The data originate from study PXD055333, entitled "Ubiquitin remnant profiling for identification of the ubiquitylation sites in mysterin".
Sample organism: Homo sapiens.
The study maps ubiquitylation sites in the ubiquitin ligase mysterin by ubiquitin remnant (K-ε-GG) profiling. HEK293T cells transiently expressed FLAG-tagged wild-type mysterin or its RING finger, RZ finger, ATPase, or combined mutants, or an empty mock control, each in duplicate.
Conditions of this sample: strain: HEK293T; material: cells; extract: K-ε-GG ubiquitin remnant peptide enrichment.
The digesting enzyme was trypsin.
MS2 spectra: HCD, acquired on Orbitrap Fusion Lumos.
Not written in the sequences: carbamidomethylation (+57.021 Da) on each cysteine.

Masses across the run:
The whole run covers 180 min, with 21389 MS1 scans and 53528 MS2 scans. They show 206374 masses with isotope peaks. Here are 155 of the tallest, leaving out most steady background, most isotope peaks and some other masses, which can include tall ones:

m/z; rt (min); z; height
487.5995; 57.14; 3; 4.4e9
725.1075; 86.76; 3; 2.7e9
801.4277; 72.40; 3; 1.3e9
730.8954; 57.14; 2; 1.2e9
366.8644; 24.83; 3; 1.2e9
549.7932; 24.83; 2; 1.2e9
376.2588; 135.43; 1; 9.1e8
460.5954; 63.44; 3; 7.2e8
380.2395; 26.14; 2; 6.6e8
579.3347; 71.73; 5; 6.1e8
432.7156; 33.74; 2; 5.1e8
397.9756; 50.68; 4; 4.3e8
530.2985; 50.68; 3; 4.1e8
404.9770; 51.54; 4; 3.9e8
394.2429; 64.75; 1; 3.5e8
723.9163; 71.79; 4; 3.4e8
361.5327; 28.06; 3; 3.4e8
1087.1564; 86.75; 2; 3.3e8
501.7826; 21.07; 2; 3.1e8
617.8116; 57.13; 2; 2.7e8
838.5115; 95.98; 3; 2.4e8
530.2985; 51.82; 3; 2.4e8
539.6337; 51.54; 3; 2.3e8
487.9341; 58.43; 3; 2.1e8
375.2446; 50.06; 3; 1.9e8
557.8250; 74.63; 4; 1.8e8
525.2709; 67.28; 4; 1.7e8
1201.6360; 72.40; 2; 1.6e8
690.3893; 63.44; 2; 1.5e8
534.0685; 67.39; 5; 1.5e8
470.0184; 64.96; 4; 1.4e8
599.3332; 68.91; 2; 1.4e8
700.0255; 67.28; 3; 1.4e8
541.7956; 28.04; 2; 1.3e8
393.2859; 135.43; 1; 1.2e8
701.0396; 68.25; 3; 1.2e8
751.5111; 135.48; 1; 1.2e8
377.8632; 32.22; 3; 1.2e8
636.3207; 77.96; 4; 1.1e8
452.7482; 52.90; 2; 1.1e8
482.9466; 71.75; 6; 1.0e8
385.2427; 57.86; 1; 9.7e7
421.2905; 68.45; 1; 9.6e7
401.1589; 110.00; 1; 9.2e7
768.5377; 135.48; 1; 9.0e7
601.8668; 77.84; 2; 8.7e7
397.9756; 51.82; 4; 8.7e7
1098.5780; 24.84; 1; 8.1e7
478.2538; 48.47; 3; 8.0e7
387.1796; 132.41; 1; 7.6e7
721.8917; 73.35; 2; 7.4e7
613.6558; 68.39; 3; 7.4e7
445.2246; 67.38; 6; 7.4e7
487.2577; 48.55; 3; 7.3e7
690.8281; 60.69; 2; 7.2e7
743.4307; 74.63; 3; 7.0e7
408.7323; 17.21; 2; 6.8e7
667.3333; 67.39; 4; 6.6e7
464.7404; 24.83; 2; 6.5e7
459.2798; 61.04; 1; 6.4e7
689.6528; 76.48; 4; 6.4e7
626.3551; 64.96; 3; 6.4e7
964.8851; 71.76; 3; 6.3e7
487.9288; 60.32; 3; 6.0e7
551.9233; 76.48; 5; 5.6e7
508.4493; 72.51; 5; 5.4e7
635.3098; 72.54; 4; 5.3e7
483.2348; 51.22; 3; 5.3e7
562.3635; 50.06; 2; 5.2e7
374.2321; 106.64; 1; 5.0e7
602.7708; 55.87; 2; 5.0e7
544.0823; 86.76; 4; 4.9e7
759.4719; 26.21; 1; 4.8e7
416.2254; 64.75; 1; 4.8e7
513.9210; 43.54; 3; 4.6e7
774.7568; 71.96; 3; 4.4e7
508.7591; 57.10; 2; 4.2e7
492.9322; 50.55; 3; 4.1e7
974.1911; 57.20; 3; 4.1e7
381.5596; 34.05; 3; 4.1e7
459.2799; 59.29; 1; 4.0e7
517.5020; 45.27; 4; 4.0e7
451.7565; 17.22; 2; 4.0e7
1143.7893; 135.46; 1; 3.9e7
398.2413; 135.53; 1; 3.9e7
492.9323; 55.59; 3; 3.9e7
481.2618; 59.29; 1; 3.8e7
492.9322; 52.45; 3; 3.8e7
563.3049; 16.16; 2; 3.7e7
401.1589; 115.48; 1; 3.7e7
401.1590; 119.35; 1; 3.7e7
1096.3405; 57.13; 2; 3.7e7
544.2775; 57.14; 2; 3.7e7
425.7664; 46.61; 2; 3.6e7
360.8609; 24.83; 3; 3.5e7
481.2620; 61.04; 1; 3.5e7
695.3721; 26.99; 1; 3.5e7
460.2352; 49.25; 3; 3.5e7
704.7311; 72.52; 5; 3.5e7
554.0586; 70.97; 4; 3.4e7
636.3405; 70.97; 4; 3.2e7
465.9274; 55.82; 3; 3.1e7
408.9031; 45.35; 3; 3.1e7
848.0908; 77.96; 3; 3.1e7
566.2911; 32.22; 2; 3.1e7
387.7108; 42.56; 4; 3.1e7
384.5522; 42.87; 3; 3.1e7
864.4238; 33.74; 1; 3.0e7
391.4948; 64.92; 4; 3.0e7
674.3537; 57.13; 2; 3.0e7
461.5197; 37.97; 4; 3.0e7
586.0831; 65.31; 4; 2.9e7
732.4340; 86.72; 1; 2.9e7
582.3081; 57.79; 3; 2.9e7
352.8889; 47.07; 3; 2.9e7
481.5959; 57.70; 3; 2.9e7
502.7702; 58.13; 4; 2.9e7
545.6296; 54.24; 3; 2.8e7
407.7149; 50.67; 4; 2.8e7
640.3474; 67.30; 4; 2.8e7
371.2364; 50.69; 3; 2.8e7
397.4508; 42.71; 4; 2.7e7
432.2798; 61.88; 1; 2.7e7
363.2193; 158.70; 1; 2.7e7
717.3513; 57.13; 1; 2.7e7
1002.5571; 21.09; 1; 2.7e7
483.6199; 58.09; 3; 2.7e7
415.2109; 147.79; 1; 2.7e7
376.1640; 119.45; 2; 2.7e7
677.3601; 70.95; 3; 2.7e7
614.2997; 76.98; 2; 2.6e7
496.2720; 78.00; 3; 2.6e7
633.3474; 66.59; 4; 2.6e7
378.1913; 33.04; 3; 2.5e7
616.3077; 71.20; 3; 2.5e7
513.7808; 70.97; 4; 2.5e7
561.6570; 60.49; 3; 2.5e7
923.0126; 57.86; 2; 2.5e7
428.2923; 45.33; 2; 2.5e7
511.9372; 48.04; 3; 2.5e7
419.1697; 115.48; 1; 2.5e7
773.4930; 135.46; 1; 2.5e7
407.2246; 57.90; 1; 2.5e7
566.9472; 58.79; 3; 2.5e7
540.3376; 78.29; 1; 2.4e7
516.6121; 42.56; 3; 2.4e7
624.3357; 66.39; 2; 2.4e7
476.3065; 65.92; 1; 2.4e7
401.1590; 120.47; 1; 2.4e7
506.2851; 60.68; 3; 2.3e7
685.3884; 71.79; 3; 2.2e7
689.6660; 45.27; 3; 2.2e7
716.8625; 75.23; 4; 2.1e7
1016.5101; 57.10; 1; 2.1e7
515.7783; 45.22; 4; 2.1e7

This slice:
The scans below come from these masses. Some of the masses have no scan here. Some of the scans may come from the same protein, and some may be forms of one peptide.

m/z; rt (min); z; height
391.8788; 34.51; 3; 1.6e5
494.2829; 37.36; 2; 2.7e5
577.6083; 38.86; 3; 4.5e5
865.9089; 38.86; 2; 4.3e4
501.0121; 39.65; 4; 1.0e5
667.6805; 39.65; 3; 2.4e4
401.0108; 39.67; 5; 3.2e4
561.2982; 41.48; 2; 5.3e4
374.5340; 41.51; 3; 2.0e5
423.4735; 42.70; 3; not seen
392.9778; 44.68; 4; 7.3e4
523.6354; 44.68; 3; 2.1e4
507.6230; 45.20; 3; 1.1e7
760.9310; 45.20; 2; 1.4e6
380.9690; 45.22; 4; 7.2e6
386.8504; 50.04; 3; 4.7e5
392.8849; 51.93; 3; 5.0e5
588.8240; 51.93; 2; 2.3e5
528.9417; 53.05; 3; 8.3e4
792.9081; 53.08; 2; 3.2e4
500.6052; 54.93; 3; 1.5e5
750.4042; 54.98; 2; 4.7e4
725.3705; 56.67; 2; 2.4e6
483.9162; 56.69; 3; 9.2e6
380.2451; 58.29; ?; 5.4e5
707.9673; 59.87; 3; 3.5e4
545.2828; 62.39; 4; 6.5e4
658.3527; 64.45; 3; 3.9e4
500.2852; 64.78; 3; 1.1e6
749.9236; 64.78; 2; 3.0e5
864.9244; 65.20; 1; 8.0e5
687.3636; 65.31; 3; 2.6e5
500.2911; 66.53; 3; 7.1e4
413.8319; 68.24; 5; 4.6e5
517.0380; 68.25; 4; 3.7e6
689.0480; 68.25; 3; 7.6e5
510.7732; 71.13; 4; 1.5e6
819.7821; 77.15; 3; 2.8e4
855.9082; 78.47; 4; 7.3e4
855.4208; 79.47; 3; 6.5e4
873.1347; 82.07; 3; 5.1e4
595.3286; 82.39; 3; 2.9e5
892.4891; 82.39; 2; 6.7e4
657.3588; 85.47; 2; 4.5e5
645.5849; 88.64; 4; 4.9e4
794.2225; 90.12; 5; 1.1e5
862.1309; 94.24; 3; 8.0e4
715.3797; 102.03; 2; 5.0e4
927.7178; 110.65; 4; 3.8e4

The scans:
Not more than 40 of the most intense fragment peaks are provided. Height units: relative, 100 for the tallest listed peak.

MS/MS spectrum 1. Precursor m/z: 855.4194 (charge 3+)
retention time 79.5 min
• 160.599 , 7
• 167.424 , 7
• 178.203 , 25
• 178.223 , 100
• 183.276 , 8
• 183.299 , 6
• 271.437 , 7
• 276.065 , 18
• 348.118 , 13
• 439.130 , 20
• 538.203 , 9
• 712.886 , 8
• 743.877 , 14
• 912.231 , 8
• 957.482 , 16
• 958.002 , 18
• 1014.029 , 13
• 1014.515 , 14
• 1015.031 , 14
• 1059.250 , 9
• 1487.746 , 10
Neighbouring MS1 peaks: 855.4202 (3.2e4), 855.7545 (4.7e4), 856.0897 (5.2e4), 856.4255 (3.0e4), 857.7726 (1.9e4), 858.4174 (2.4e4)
First choice: DCYVLSQLVGEK[GG]GHVTGIDMTK - 50% or DCYVLSQLVGEKGHVTGIDMTK[GG] - 10% or other - 40%
These differ only in where the modification sits.
Protein: Arsenite methyltransferase (AS3MT, Q9HBK9), if the peptide is right
Fragment assignments, assuming the first:
743.877,y13(2+)
957.482,y17(2+)
1014.029,y18(2+)
276.065,b2
439.130,b3
538.203,b4

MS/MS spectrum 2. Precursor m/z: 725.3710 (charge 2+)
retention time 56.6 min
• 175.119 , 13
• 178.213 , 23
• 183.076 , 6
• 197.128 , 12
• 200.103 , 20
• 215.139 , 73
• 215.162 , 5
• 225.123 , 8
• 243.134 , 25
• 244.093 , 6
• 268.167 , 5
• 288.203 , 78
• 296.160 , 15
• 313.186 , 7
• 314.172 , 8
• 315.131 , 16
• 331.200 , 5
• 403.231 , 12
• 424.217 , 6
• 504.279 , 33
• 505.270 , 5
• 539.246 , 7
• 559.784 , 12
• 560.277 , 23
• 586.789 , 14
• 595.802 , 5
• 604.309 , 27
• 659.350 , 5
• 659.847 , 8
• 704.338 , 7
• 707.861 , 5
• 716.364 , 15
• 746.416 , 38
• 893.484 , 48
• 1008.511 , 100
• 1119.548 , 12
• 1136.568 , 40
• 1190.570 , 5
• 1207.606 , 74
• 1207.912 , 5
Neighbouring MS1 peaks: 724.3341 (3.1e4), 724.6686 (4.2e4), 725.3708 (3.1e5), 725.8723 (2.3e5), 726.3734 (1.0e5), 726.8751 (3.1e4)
First choice: EIAQDFK[GG]TDLR - 99%
Protein: Histone H3.3 (H3-3A, P84243) (or a close relative)
Fragment assignments:
175.119,y1
288.203,y2
403.231,y3
504.279,y4
746.416,y5
893.484,y6
1008.511,y7
1136.568,y8
1207.606,y9
604.309,y9(2+)
243.134,b2
314.172,b3
1119.548,y8-NH3
559.784,y8-H2O(2+)
560.277,y8-NH3(2+)
1190.570,y9-NH3
225.123,b2-H2O
296.160,b3-H2O
424.217,b4-H2O
539.246,b5-H2O
215.139,a2
716.364,precursor-H2O(2+)
200.103,int. AQ
244.093,int. QD
313.186,int. IAQ
315.131,int. AQD

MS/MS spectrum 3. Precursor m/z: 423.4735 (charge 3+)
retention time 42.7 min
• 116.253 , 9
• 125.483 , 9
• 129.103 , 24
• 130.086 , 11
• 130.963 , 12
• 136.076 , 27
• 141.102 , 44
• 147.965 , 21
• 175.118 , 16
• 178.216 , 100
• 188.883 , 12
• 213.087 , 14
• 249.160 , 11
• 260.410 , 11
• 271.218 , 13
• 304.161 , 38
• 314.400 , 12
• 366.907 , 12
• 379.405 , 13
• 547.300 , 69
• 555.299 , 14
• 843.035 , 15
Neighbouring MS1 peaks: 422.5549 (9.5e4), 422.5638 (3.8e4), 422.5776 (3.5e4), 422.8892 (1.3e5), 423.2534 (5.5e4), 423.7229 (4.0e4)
First choice: unassigned

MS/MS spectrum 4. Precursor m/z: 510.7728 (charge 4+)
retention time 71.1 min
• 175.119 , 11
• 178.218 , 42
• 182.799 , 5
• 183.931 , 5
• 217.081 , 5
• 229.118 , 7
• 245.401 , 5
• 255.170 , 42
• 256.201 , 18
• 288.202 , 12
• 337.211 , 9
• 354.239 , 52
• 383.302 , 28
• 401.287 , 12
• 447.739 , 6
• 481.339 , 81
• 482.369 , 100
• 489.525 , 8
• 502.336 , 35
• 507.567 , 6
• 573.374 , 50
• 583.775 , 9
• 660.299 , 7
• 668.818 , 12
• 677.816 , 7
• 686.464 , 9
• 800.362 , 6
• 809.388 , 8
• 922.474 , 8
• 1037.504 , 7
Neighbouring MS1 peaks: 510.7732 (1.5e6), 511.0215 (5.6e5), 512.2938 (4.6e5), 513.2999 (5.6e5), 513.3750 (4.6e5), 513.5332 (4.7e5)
First choice: GEHK[GG]SGVLDESTIATILR - 99%
Protein: Serine/threonine-protein kinase OSR1 (OXSR1, O95747)
Fragment assignments:
175.119,y1
288.202,y2
401.287,y3
502.336,y4
573.374,y5
686.464,y6
809.388,b7
922.474,b8
1037.504,b9
583.775,b10(2+)
677.816,b12(2+)
668.818,b12-H2O(2+)

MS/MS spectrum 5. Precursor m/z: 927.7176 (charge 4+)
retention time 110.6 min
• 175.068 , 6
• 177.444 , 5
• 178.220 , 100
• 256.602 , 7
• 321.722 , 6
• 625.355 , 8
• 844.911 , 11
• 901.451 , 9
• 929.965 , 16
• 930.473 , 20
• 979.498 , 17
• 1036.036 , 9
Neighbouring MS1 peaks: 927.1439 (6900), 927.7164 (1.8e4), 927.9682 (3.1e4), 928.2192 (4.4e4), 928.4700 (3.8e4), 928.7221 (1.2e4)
First choice: FQSAAIGALQEASEAYLVGLFEDTNLCAIHAK[GG]R - 60% or other - 40%
Protein: Histone H3.3 (H3-3A, P84243), if the peptide is right
Fragment assignments:
625.355,y4
844.911,y13(2+)
901.451,y14(2+)
929.965,y15(2+)
979.498,y16(2+)
1036.036,y17(2+)
930.473,y15(2+) iso1

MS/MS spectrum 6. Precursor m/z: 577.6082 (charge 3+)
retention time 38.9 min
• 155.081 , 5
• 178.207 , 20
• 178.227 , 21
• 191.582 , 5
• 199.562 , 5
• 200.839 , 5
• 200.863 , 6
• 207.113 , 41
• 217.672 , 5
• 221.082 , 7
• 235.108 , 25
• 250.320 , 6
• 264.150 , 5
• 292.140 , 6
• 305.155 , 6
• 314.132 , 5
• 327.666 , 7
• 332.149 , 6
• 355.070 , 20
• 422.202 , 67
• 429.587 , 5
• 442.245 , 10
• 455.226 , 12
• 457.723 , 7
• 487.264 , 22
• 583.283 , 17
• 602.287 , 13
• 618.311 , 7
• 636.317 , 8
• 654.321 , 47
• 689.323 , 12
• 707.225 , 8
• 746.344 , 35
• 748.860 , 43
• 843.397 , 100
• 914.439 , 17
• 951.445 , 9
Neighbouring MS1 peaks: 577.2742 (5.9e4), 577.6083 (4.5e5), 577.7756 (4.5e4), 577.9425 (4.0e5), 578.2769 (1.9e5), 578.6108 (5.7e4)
First choice: YAPDK[GG]QAPGSDSQPR - 99%
Protein: Sphingomyelin phosphodiesterase 4 (SMPD4, Q9NXE4)
Fragment assignments:
487.264,y4
602.287,y5
746.344,y7
843.397,y8
422.202,y8(2+)
914.439,y9
457.723,y9(2+)
748.860,y13(2+)
235.108,b2
689.323,b5
207.113,a2
155.081,int. PG
442.245,int. K[GG]QA
455.226,int. PDK[GG]
583.283,int. PDK[GG]Q
654.321,int. PDK[GG]QA

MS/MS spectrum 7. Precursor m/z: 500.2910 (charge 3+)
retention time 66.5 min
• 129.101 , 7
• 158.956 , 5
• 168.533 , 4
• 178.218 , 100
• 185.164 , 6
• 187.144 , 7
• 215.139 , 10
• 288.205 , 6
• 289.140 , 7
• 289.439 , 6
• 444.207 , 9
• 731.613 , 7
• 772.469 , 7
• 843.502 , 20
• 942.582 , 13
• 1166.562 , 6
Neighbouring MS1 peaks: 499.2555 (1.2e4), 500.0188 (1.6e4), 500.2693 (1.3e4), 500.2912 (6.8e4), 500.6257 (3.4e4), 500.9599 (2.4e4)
First choice: LTDNLVALK[GG]EIR - 99%
Protein: Cyclin-dependent kinase 16 (CDK16, Q00536)
Fragment assignments:
288.205,y2
772.469,y5
843.502,y6
942.582,y7
215.139,b2
444.207,b4
187.144,a2

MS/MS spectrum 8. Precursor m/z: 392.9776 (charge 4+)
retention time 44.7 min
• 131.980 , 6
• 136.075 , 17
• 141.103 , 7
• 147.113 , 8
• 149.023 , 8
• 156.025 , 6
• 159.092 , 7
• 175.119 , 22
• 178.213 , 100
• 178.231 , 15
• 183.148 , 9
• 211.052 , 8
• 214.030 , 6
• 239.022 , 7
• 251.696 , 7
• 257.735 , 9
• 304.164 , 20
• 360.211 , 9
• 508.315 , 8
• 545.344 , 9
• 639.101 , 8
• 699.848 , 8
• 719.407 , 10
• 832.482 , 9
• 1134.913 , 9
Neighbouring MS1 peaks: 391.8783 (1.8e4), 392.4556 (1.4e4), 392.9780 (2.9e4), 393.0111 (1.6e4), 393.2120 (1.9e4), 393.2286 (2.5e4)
First choice: K[GG]FLHPLLSSKER - 85% or other - 15%
Protein: Receptor expression-enhancing protein 3 (REEP3, Q6NUK4)
Fragment assignments:
175.119,y1
304.164,y2
719.407,y6
360.211,y6(2+)
832.482,y7

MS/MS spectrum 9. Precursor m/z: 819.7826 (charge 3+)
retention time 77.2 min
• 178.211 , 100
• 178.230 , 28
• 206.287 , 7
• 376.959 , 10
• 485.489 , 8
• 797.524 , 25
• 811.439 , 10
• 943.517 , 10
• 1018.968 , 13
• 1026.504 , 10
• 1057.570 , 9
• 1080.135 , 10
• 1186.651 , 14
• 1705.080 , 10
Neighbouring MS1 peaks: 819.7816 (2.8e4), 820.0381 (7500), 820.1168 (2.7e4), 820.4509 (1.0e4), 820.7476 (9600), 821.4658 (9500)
First choice: TAQALSSGSGSQETK[GG]IPISLVLR - 60% or other - 40%
Protein: Serine/threonine-protein kinase OSR1 (OXSR1, O95747), if the peptide is right
Fragment assignments:
797.524,y7
943.517,y17(2+)

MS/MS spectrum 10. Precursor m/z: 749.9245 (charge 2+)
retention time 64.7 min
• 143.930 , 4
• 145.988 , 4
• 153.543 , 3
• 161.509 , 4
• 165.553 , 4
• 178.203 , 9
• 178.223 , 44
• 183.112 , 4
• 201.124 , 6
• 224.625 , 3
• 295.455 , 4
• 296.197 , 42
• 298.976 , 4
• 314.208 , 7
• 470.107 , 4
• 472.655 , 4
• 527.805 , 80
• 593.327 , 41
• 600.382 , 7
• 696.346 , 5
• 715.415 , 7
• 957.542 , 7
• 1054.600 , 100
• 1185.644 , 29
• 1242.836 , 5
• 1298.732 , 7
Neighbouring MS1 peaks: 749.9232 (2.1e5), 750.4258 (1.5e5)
First choice: VTIMPK[GG]DIQLAR - 99%
Protein: Histone H3.3 (H3-3A, P84243) (or a close relative)
Fragment assignments:
600.382,y5
715.415,y6
957.542,y7
1054.600,y8
527.805,y8(2+)
1185.644,y9
593.327,y9(2+)
1298.732,y10
201.124,b2
314.208,b3
183.112,b2-H2O
296.197,b3-H2O

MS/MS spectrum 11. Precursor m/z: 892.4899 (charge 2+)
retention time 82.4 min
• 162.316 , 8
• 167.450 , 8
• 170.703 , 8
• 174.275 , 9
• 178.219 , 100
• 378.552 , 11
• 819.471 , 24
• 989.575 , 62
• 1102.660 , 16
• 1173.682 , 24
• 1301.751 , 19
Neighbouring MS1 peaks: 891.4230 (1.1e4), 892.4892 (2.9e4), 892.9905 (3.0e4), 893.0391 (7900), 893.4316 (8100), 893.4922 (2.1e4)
First choice: TSFFQALGITTK[GG]ISR - 90%
Protein: Large ribosomal subunit protein uL10 (RPLP0, P05388) (or a close relative)
Fragment assignments:
819.471,y6
989.575,y8
1102.660,y9
1173.682,y10
1301.751,y11

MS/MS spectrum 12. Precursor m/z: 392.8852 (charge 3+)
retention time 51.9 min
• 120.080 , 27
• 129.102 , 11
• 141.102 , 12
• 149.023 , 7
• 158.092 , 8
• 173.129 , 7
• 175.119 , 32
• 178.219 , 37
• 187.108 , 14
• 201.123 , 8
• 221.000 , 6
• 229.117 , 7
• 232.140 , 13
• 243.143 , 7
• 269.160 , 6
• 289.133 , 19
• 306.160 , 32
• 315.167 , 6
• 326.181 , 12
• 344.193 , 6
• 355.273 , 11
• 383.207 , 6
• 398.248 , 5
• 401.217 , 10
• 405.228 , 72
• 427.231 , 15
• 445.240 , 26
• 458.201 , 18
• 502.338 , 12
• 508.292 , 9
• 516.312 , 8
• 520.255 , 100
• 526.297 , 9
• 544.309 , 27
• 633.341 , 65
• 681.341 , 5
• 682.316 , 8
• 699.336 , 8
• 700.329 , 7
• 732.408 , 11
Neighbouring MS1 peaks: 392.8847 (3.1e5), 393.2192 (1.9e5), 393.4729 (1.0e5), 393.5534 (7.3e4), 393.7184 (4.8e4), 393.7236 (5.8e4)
First choice: K[GG]TTVLDVMR - 99%
Protein: Tubulin gamma-1 chain (TUBG1, P23258) (or a close relative)
Fragment assignments:
175.119,y1
306.160,y2
405.228,y3
520.255,y4
633.341,y5
732.408,y6
344.193,b2
445.240,b3
544.309,b4
158.092,y1-NH3
289.133,y2-NH3
326.181,b2-H2O
427.231,b3-H2O
526.297,b4-H2O
516.312,a4
173.129,int. TV-CO
201.123,int. TV
229.117,int. LD

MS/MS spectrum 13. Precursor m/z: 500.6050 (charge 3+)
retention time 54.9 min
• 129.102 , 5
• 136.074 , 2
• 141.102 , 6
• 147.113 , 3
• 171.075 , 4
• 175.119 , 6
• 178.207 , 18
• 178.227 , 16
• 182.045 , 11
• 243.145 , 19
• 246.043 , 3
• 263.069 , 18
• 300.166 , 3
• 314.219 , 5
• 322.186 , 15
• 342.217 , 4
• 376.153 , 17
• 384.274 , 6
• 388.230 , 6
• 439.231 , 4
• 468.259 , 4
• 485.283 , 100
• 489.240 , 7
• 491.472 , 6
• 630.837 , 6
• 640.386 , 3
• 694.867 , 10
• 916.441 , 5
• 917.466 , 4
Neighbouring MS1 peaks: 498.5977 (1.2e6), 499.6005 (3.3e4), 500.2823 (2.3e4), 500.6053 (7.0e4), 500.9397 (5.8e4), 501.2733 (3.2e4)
First choice: DM[Oxidation]LLANK[GG]VPAAAR - 99%
Protein: Large ribosomal subunit protein uL10 (RPLP0, P05388) (or a close relative)
Fragment assignments:
175.119,y1
388.230,y4
485.283,y5
243.145,y5(2+)
263.069,b2
376.153,b3
489.240,b4
300.166,y3-NH3
468.259,y5-NH3

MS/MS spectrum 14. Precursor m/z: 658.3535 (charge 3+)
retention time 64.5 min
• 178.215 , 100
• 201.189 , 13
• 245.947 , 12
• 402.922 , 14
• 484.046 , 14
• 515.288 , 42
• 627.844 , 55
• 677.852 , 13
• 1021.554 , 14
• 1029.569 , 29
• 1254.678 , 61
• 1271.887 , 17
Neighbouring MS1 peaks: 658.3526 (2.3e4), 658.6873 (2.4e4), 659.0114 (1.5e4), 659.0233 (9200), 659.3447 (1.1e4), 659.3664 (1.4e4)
First choice: GIFGSSAVPQPK[GG]ETVVSR - 60% or other - 40%
Protein: Lysine-specific histone demethylase 1A (KDM1A, O60341), if the peptide is right
Fragment assignments:
1029.569,y8
515.288,y8(2+)
1254.678,y10
627.844,y10(2+)

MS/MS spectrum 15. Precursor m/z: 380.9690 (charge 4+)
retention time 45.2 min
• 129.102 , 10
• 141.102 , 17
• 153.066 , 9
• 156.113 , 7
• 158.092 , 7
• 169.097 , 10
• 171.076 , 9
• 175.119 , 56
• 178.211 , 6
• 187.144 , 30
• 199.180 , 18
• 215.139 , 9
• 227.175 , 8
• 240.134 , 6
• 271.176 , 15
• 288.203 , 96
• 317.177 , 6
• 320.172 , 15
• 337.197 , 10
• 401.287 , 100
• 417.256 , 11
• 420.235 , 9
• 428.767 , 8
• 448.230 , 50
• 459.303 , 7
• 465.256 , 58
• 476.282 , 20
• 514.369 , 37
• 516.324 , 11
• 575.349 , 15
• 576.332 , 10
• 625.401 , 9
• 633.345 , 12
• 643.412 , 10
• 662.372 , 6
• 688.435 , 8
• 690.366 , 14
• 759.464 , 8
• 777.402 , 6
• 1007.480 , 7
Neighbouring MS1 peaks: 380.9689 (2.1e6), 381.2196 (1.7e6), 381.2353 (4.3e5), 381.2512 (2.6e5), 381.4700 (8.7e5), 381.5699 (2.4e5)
First choice: RYQK[GG]STELLIR - 99%
Protein: Histone H3.3 (H3-3A, P84243) (or a close relative)
Fragment assignments:
175.119,y1
288.203,y2
401.287,y3
514.369,y4
643.412,y5
320.172,b2
448.230,b3
690.366,b4
777.402,b5
158.092,y1-NH3
271.176,y2-NH3
625.401,y5-H2O
420.235,a3
662.372,a4
199.180,int. LL-CO
227.175,int. LL

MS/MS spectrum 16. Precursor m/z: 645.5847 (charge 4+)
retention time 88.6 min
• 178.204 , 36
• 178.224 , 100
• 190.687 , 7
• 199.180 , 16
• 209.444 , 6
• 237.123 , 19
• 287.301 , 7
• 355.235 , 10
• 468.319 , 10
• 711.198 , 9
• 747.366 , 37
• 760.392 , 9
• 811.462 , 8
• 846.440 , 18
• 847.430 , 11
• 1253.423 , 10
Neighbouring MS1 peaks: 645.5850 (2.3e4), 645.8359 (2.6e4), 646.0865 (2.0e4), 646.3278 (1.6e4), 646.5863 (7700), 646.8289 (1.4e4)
First choice: IIQLLDDYPK[GG]CFIVGADNVGSK - 60% or other - 40%
Protein: Large ribosomal subunit protein uL10 (RPLP0, P05388) (or a close relative), if the peptide is right
Fragment assignments:
747.366,y8
846.440,y9
355.235,b3
468.319,b4
811.462,b7
199.180,a2

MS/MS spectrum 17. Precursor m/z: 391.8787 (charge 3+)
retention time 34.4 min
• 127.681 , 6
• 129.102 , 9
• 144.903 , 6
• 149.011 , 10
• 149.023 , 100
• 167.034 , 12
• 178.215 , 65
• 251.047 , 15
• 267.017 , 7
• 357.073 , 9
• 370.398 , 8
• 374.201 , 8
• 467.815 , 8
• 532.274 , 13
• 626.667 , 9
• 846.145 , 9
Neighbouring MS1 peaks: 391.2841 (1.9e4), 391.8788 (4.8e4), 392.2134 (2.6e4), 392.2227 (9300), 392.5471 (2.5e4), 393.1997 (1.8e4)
First choice: KKQQEAQGEK - 60% or other - 40%
Protein: UBX domain-containing protein 8 (UBXN8, O00124), if the peptide is right
Fragment assignments:
532.274,y5
129.102,b2(2+)

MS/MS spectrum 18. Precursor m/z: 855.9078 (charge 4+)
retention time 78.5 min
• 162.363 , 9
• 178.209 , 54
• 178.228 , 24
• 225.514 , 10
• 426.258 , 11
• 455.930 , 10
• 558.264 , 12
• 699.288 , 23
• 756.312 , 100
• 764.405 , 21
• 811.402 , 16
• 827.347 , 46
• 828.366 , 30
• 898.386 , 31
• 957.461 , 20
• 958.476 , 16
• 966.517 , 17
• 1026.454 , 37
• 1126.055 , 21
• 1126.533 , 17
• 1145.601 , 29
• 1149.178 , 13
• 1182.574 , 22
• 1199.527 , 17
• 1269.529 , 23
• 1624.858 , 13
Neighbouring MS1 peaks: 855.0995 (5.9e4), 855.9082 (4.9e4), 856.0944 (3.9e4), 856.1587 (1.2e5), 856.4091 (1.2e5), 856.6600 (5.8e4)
First choice: DSK[GG]GLAAAEPTANGGLALASIEDQGAAAGGYCGSR - 60% or other - 40%
Protein: Neutral amino acid transporter B(0) (SLC1A5, Q15758), if the peptide is right
Fragment assignments:
699.288,y6
756.312,y7
827.347,y8
898.386,y9
1026.454,y11
1269.529,y13
957.461,b9
811.402,b8-NH3

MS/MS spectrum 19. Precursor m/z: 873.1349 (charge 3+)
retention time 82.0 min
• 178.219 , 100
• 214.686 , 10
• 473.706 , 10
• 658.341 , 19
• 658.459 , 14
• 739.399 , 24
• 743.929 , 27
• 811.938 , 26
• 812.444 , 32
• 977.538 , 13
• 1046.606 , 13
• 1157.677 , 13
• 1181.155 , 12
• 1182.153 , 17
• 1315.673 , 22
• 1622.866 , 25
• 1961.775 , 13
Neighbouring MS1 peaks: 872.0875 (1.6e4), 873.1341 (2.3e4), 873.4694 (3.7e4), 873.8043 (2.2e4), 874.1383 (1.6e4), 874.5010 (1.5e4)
First choice: QQPPAVQFVPPLPEWK[GG]TSAVQR - 60% or other - 40%
Protein: Lysine-specific histone demethylase 1A (KDM1A, O60341), if the peptide is right
Fragment assignments:
1315.673,y10
658.341,y10(2+)
1622.866,y13
811.938,y13(2+)
1181.155,y20(2+)
812.444,y13(2+) iso1

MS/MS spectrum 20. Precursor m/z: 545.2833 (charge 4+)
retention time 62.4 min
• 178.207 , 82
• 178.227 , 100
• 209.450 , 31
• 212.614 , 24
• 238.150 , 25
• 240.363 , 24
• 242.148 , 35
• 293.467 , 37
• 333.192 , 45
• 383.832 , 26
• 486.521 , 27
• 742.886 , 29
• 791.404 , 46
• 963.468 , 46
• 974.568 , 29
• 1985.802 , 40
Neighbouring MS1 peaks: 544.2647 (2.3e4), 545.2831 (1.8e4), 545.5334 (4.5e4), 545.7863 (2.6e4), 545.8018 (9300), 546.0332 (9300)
First choice: IQQLHPANAK[GG]TVEWDWK - 60% or other - 40%
Protein: SUMO-interacting motif-containing protein 1 (SIMC1, Q8NDZ2), if the peptide is right
Fragment assignments:
333.192,y2
963.468,y7
242.148,b2

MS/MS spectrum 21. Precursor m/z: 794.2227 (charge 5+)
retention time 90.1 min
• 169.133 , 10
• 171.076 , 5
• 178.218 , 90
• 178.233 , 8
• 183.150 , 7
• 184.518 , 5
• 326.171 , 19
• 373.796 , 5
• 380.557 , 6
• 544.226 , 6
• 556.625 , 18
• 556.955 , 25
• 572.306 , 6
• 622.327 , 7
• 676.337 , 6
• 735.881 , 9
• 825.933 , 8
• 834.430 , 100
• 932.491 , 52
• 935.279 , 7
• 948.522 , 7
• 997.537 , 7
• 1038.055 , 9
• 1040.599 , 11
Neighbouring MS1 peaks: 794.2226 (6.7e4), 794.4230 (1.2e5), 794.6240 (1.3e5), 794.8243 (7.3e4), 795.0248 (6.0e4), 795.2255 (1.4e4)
First choice: STEPELIQVK[GG]SELPLDPLPVPTEEGNPLLK[GG]HYR - 30% or other - 70%
Protein: Neutral amino acid transporter B(0) (SLC1A5, Q15758), if the peptide is right
Fragment assignments:
1040.599,y7
834.430,y13(2+)
556.625,y13(3+)
932.491,y15(2+)
544.226,b5
171.076,b2-H2O
326.171,int. PLD
572.306,int. K[GG]SEL
556.955,y13(3+) iso1

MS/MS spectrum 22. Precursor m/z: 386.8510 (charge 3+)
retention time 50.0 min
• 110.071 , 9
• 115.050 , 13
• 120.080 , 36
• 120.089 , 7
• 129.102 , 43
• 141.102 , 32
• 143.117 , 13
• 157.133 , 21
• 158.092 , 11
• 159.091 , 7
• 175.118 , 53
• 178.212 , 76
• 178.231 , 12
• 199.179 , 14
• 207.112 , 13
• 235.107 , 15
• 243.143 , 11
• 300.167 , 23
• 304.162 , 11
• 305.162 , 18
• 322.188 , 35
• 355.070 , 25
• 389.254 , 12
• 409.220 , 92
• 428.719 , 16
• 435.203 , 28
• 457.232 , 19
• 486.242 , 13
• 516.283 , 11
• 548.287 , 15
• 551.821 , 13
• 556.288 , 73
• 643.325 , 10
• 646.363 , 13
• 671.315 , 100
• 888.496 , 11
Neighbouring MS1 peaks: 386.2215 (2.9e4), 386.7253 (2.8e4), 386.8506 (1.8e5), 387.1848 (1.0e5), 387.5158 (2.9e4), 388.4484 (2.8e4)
First choice: MGGK[GG]DFSFR - 99%
Protein: Atlastin-3 (ATL3, Q6DD88)
Fragment assignments:
175.118,y1
322.188,y2
409.220,y3
556.288,y4
671.315,y5
457.232,y6(2+)
158.092,y1-NH3
305.162,y2-NH3
115.050,int. GG
207.112,int. FS-CO
235.107,int. FS
300.167,int. GK[GG]
120.080,imm. F

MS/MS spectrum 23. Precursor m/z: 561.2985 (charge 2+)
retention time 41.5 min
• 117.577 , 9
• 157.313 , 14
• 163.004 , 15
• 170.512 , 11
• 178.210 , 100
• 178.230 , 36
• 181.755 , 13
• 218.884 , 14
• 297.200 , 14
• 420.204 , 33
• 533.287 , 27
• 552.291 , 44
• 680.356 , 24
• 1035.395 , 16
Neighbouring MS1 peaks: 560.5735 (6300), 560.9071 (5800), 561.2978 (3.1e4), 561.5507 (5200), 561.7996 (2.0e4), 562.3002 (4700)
First choice: QAK[GG]FIMNR - 90%
Protein: Probable ribosome biogenesis protein RLP24 (RSL24D1, Q9UHA3)
Fragment assignments:
420.204,y3
533.287,y4
680.356,y5
552.291,precursor-H2O(2+)

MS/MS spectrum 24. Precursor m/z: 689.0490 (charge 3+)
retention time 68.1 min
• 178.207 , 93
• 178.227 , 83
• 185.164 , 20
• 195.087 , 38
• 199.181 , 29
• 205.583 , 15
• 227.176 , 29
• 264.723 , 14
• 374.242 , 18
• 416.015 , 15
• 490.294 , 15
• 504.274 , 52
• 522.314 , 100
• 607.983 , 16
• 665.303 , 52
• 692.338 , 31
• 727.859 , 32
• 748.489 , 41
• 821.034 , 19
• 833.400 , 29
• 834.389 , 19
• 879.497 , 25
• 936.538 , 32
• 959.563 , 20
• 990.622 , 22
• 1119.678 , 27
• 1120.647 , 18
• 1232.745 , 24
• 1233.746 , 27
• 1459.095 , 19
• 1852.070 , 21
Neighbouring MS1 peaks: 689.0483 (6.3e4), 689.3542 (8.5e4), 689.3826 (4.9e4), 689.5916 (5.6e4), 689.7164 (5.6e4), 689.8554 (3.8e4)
First choice: GHLENNPALEK[GG]LLPHIR - 99%
Protein: Large ribosomal subunit protein uL10 (RPLP0, P05388)
Fragment assignments:
522.314,y4
748.489,y6
990.622,y7
1119.678,y8
1232.745,y9
879.497,y14(2+)
195.087,b2
665.303,b6
833.400,b8
1233.746,y9 iso1

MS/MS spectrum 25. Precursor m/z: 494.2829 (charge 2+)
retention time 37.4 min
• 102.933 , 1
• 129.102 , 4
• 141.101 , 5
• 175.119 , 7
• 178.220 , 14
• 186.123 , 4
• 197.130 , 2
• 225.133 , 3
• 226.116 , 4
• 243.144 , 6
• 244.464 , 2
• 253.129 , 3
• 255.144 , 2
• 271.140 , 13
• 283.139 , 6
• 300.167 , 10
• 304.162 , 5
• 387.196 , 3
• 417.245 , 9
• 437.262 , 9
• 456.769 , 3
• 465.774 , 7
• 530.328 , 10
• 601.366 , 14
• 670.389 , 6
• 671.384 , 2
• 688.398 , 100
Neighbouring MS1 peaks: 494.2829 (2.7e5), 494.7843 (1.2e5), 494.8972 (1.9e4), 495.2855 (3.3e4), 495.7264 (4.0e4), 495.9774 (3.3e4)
First choice: GK[GG]SALLER - 99%
Protein: Trafficking protein particle complex subunit 5 (TRAPPC5, Q8IUR0)
Fragment assignments:
175.119,y1
304.162,y2
417.245,y3
530.328,y4
601.366,y5
688.398,y6
465.774,y7(2+)
300.167,b2
387.196,b3
670.389,y6-H2O
456.769,y7-H2O(2+)
283.139,b2-NH3

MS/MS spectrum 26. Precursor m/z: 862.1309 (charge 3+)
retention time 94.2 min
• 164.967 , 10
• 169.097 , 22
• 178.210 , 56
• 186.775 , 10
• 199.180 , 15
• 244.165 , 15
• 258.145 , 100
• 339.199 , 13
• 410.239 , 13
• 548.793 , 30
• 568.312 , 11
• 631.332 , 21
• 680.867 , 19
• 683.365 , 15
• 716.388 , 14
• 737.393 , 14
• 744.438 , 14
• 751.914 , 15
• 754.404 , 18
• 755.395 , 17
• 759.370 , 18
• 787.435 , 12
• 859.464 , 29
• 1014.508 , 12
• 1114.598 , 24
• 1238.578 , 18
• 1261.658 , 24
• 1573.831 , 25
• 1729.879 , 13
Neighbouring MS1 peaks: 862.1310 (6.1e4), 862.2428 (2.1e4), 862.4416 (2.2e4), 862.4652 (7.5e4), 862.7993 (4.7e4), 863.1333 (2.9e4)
First choice: VK[GG]AFLADPSAFVAAAPVAAATTAAPAA - 90%
Protein: Large ribosomal subunit protein uL10 (RPLP0, P05388)
Fragment assignments:
258.145,y3
744.438,b6
859.464,b7
1114.598,b10
1261.658,b11
631.332,b11(2+)
680.867,b12(2+)
716.388,b13(2+)
751.914,b14(2+)
1573.831,b15
787.435,b15(2+)
548.793,b10-H2O(2+)
169.097,int. AP
410.239,int. PVAAA

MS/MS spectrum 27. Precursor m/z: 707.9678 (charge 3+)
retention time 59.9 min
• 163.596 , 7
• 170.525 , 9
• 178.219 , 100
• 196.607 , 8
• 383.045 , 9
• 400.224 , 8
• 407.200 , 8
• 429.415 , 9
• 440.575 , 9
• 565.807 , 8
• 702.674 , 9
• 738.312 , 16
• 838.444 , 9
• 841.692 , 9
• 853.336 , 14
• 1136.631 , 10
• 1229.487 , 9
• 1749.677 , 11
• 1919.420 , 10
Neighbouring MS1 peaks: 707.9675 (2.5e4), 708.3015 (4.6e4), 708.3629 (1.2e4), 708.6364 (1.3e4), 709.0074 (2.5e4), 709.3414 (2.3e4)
First choice: K[GG]EDMFKDNFDEMDTSR - 30% or KEDMFK[GG]DNFDEMDTSR - 25% or other - 45%
These differ only in where the modification sits.
Protein: Tubulin gamma-1 chain (TUBG1, P23258), if the peptide is right
Fragment assignments, assuming the first:
738.312,y6
853.336,y7
1229.487,y10

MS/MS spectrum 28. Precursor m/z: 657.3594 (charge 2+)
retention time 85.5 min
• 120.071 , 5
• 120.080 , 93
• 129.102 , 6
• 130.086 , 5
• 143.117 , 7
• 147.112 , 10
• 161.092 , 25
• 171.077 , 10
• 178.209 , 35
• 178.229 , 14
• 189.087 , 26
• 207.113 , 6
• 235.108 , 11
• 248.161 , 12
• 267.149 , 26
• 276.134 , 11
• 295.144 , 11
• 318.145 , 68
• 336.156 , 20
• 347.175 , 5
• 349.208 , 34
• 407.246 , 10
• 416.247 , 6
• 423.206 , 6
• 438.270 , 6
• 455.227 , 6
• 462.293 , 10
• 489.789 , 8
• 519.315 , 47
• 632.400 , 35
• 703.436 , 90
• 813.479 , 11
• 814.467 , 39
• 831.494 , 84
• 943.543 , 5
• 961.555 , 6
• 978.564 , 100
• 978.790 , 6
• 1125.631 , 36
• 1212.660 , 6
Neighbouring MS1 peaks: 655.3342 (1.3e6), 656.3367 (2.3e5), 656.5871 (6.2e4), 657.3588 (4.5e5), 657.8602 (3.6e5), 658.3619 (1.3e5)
Relative to scan 11, the neutral mass is about 470.26 Da lighter. Shifted by that mass: scan 11's y6 to 349.208 (y3 here), y8 to 519.315 (y5 here), y9 to 632.400 (y6 here), y10 to 703.436 (y7 here), y11 to 831.494 (y8 here).
First choice: TSFFQALGITTK - 99%
Protein: Large ribosomal subunit protein uL10 (RPLP0, P05388) (or a close relative)
Fragment assignments:
147.112,y1
248.161,y2
349.208,y3
462.293,y4
519.315,y5
632.400,y6
703.436,y7
831.494,y8
416.247,y8(2+)
978.564,y9
489.789,y9(2+)
1125.631,y10
1212.660,y11
189.087,b2
336.156,b3
129.102,y1-H2O
130.086,y1-NH3
813.479,y8-H2O
814.467,y8-NH3
407.246,y8-H2O(2+)
171.077,b2-H2O
318.145,b3-H2O
161.092,a2
207.113,int. SF-CO
235.108,int. SF
267.149,int. FF-CO
276.134,int. FQ
295.144,int. FF
347.175,int. FQA
423.206,int. FFQ
120.080,imm. F

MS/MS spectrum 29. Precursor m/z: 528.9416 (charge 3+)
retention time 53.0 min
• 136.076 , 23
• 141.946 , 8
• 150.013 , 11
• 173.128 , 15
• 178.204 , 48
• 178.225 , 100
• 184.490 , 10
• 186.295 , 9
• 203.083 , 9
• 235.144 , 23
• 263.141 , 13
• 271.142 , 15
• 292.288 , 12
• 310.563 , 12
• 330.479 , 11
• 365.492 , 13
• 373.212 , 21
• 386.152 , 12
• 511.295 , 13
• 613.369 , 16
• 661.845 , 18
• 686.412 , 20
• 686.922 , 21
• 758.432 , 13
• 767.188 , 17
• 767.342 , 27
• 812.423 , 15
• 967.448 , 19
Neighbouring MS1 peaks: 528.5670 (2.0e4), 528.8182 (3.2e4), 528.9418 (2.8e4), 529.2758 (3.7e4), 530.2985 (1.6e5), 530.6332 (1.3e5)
First choice: VYIK[GG]TVACYPEK - 90%
Protein: Sestrin-2 (SESN2, P58004)
Fragment assignments:
373.212,y3
767.342,y6
967.448,y8
661.845,y10(2+)
263.141,b2
235.144,a2
136.076,imm. Y

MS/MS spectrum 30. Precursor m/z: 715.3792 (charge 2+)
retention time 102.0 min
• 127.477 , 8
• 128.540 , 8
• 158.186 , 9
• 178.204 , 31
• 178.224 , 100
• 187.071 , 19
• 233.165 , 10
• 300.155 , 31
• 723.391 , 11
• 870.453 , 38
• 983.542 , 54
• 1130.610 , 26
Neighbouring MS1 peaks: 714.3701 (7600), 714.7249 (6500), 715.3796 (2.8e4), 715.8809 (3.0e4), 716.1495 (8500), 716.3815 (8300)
First choice: GELFLFWNLYK - 99%
Protein: Lysine-specific histone demethylase 1A (KDM1A, O60341)
Fragment assignments:
723.391,y5
870.453,y6
983.542,y7
1130.610,y8
187.071,b2
300.155,b3

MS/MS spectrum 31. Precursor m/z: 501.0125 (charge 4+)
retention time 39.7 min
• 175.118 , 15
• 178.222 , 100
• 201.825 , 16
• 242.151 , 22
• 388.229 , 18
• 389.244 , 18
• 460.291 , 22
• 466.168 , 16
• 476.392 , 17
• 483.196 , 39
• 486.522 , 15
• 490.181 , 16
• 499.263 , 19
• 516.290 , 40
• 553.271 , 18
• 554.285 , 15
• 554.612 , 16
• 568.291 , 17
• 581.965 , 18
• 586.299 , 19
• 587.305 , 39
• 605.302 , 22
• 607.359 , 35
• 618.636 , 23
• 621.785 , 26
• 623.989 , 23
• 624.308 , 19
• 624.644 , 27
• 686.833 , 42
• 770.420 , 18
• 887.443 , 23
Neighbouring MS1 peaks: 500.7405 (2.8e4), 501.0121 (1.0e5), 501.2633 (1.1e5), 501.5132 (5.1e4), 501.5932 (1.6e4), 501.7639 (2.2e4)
First choice: LQVK[GG]EHQHEEIQNVR - 99%
Protein: Atlastin-3 (ATL3, Q6DD88)
Fragment assignments:
175.118,y1
388.229,y3
516.290,y4
887.443,y7
554.285,y12(3+)
587.305,y13(3+)
242.151,b2
686.833,b10(2+)
499.263,y4-NH3

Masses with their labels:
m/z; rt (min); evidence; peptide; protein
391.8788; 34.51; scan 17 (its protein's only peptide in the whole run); KKQQEAQGEK (uncertain); UBXN8, if the peptide is right (rests on one peptide)
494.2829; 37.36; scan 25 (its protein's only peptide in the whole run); GK[GG]SALLER; TRAPPC5 (rests on one peptide)
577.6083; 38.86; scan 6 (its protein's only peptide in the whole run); YAPDK[GG]QAPGSDSQPR; SMPD4 (rests on one peptide)
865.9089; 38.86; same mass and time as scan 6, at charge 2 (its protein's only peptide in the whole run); YAPDK[GG]QAPGSDSQPR; SMPD4 (rests on one peptide)
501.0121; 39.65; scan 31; LQVK[GG]EHQHEEIQNVR; ATL3
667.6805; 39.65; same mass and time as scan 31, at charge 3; LQVK[GG]EHQHEEIQNVR; ATL3
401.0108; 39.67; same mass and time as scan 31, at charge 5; LQVK[GG]EHQHEEIQNVR; ATL3
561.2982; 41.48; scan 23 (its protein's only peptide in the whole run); QAK[GG]FIMNR; RSL24D1 (rests on one peptide)
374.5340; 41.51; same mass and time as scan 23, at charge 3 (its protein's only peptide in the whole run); QAK[GG]FIMNR; RSL24D1 (rests on one peptide)
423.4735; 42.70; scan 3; not assigned; -
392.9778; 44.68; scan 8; K[GG]FLHPLLSSKER; REEP3
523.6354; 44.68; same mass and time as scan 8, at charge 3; K[GG]FLHPLLSSKER; REEP3
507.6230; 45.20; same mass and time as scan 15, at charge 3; RYQK[GG]STELLIR; H3-3A (or a close relative)
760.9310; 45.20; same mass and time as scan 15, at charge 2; RYQK[GG]STELLIR; H3-3A (or a close relative)
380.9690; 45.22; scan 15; RYQK[GG]STELLIR; H3-3A (or a close relative)
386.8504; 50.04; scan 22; MGGK[GG]DFSFR; ATL3
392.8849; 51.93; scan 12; K[GG]TTVLDVMR; TUBG1 (or a close relative)
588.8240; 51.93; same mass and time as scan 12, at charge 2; K[GG]TTVLDVMR; TUBG1 (or a close relative)
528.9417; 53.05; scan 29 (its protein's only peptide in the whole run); VYIK[GG]TVACYPEK; SESN2 (rests on one peptide)
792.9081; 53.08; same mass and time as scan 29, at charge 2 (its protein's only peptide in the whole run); VYIK[GG]TVACYPEK; SESN2 (rests on one peptide)
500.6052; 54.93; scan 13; DM[Oxidation]LLANK[GG]VPAAAR; RPLP0 (or a close relative)
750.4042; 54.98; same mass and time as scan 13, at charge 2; DM[Oxidation]LLANK[GG]VPAAAR; RPLP0 (or a close relative)
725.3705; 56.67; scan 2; EIAQDFK[GG]TDLR; H3-3A (or a close relative)
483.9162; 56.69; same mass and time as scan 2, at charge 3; EIAQDFK[GG]TDLR; H3-3A (or a close relative)
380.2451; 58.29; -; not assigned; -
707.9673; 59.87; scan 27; K[GG]EDMFKDNFDEMDTSR (only a guess); TUBG1, if the peptide is right
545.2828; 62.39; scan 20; IQQLHPANAK[GG]TVEWDWK (uncertain); SIMC1, if the peptide is right
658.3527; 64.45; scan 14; GIFGSSAVPQPK[GG]ETVVSR (uncertain); KDM1A, if the peptide is right
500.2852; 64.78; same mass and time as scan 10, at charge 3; VTIMPK[GG]DIQLAR; H3-3A (or a close relative)
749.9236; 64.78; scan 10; VTIMPK[GG]DIQLAR; H3-3A (or a close relative)
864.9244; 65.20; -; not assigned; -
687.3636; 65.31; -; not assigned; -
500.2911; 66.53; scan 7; LTDNLVALK[GG]EIR; CDK16
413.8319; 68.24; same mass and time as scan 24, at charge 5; GHLENNPALEK[GG]LLPHIR; RPLP0
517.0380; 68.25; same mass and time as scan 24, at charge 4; GHLENNPALEK[GG]LLPHIR; RPLP0
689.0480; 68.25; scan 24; GHLENNPALEK[GG]LLPHIR; RPLP0
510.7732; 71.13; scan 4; GEHK[GG]SGVLDESTIATILR; OXSR1
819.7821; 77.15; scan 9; TAQALSSGSGSQETK[GG]IPISLVLR (uncertain); OXSR1, if the peptide is right
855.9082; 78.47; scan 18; DSK[GG]GLAAAEPTANGGLALASIEDQGAAAGGYCGSR (uncertain); SLC1A5, if the peptide is right
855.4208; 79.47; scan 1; DCYVLSQLVGEK[GG]GHVTGIDMTK (uncertain); AS3MT, if the peptide is right
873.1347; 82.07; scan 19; QQPPAVQFVPPLPEWK[GG]TSAVQR (uncertain); KDM1A, if the peptide is right
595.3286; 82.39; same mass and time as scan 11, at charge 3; TSFFQALGITTK[GG]ISR; RPLP0 (or a close relative)
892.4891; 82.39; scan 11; TSFFQALGITTK[GG]ISR; RPLP0 (or a close relative)
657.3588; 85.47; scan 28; TSFFQALGITTK; RPLP0 (or a close relative)
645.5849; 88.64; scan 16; IIQLLDDYPK[GG]CFIVGADNVGSK (uncertain); RPLP0 (or a close relative), if the peptide is right
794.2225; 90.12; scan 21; STEPELIQVK[GG]SELPLDPLPVPTEEGNPLLK[GG]HYR (only a guess); SLC1A5, if the peptide is right
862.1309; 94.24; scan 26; VK[GG]AFLADPSAFVAAAPVAAATTAAPAA; RPLP0
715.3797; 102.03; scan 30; GELFLFWNLYK; KDM1A
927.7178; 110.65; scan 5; FQSAAIGALQEASEAYLVGLFEDTNLCAIHAK[GG]R (uncertain); H3-3A, if the peptide is right

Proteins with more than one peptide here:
- Scans 2, 10 and 15: 3 peptides of Histone H3.3 (H3-3A, P84243). These scans cover residues 54-64, 74-84 and 118-129 of its 136 residues. Each could also come from a close relative. Scan 5 may belong here too.
- Scans 11, 13, 24, 26 and 28: 5 peptides of Large ribosomal subunit protein uL10 (RPLP0, P05388). These scans cover residues 67-83, 100-112, 135-149 and 265-291 of its 317 residues. 3 of the peptides could also come from a close relative. Scan 16 may belong here too.
- Scans 22 and 31: 2 peptides of Atlastin-3 (ATL3, Q6DD88). These scans cover residues 236-250 and 404-412 of its 541 residues.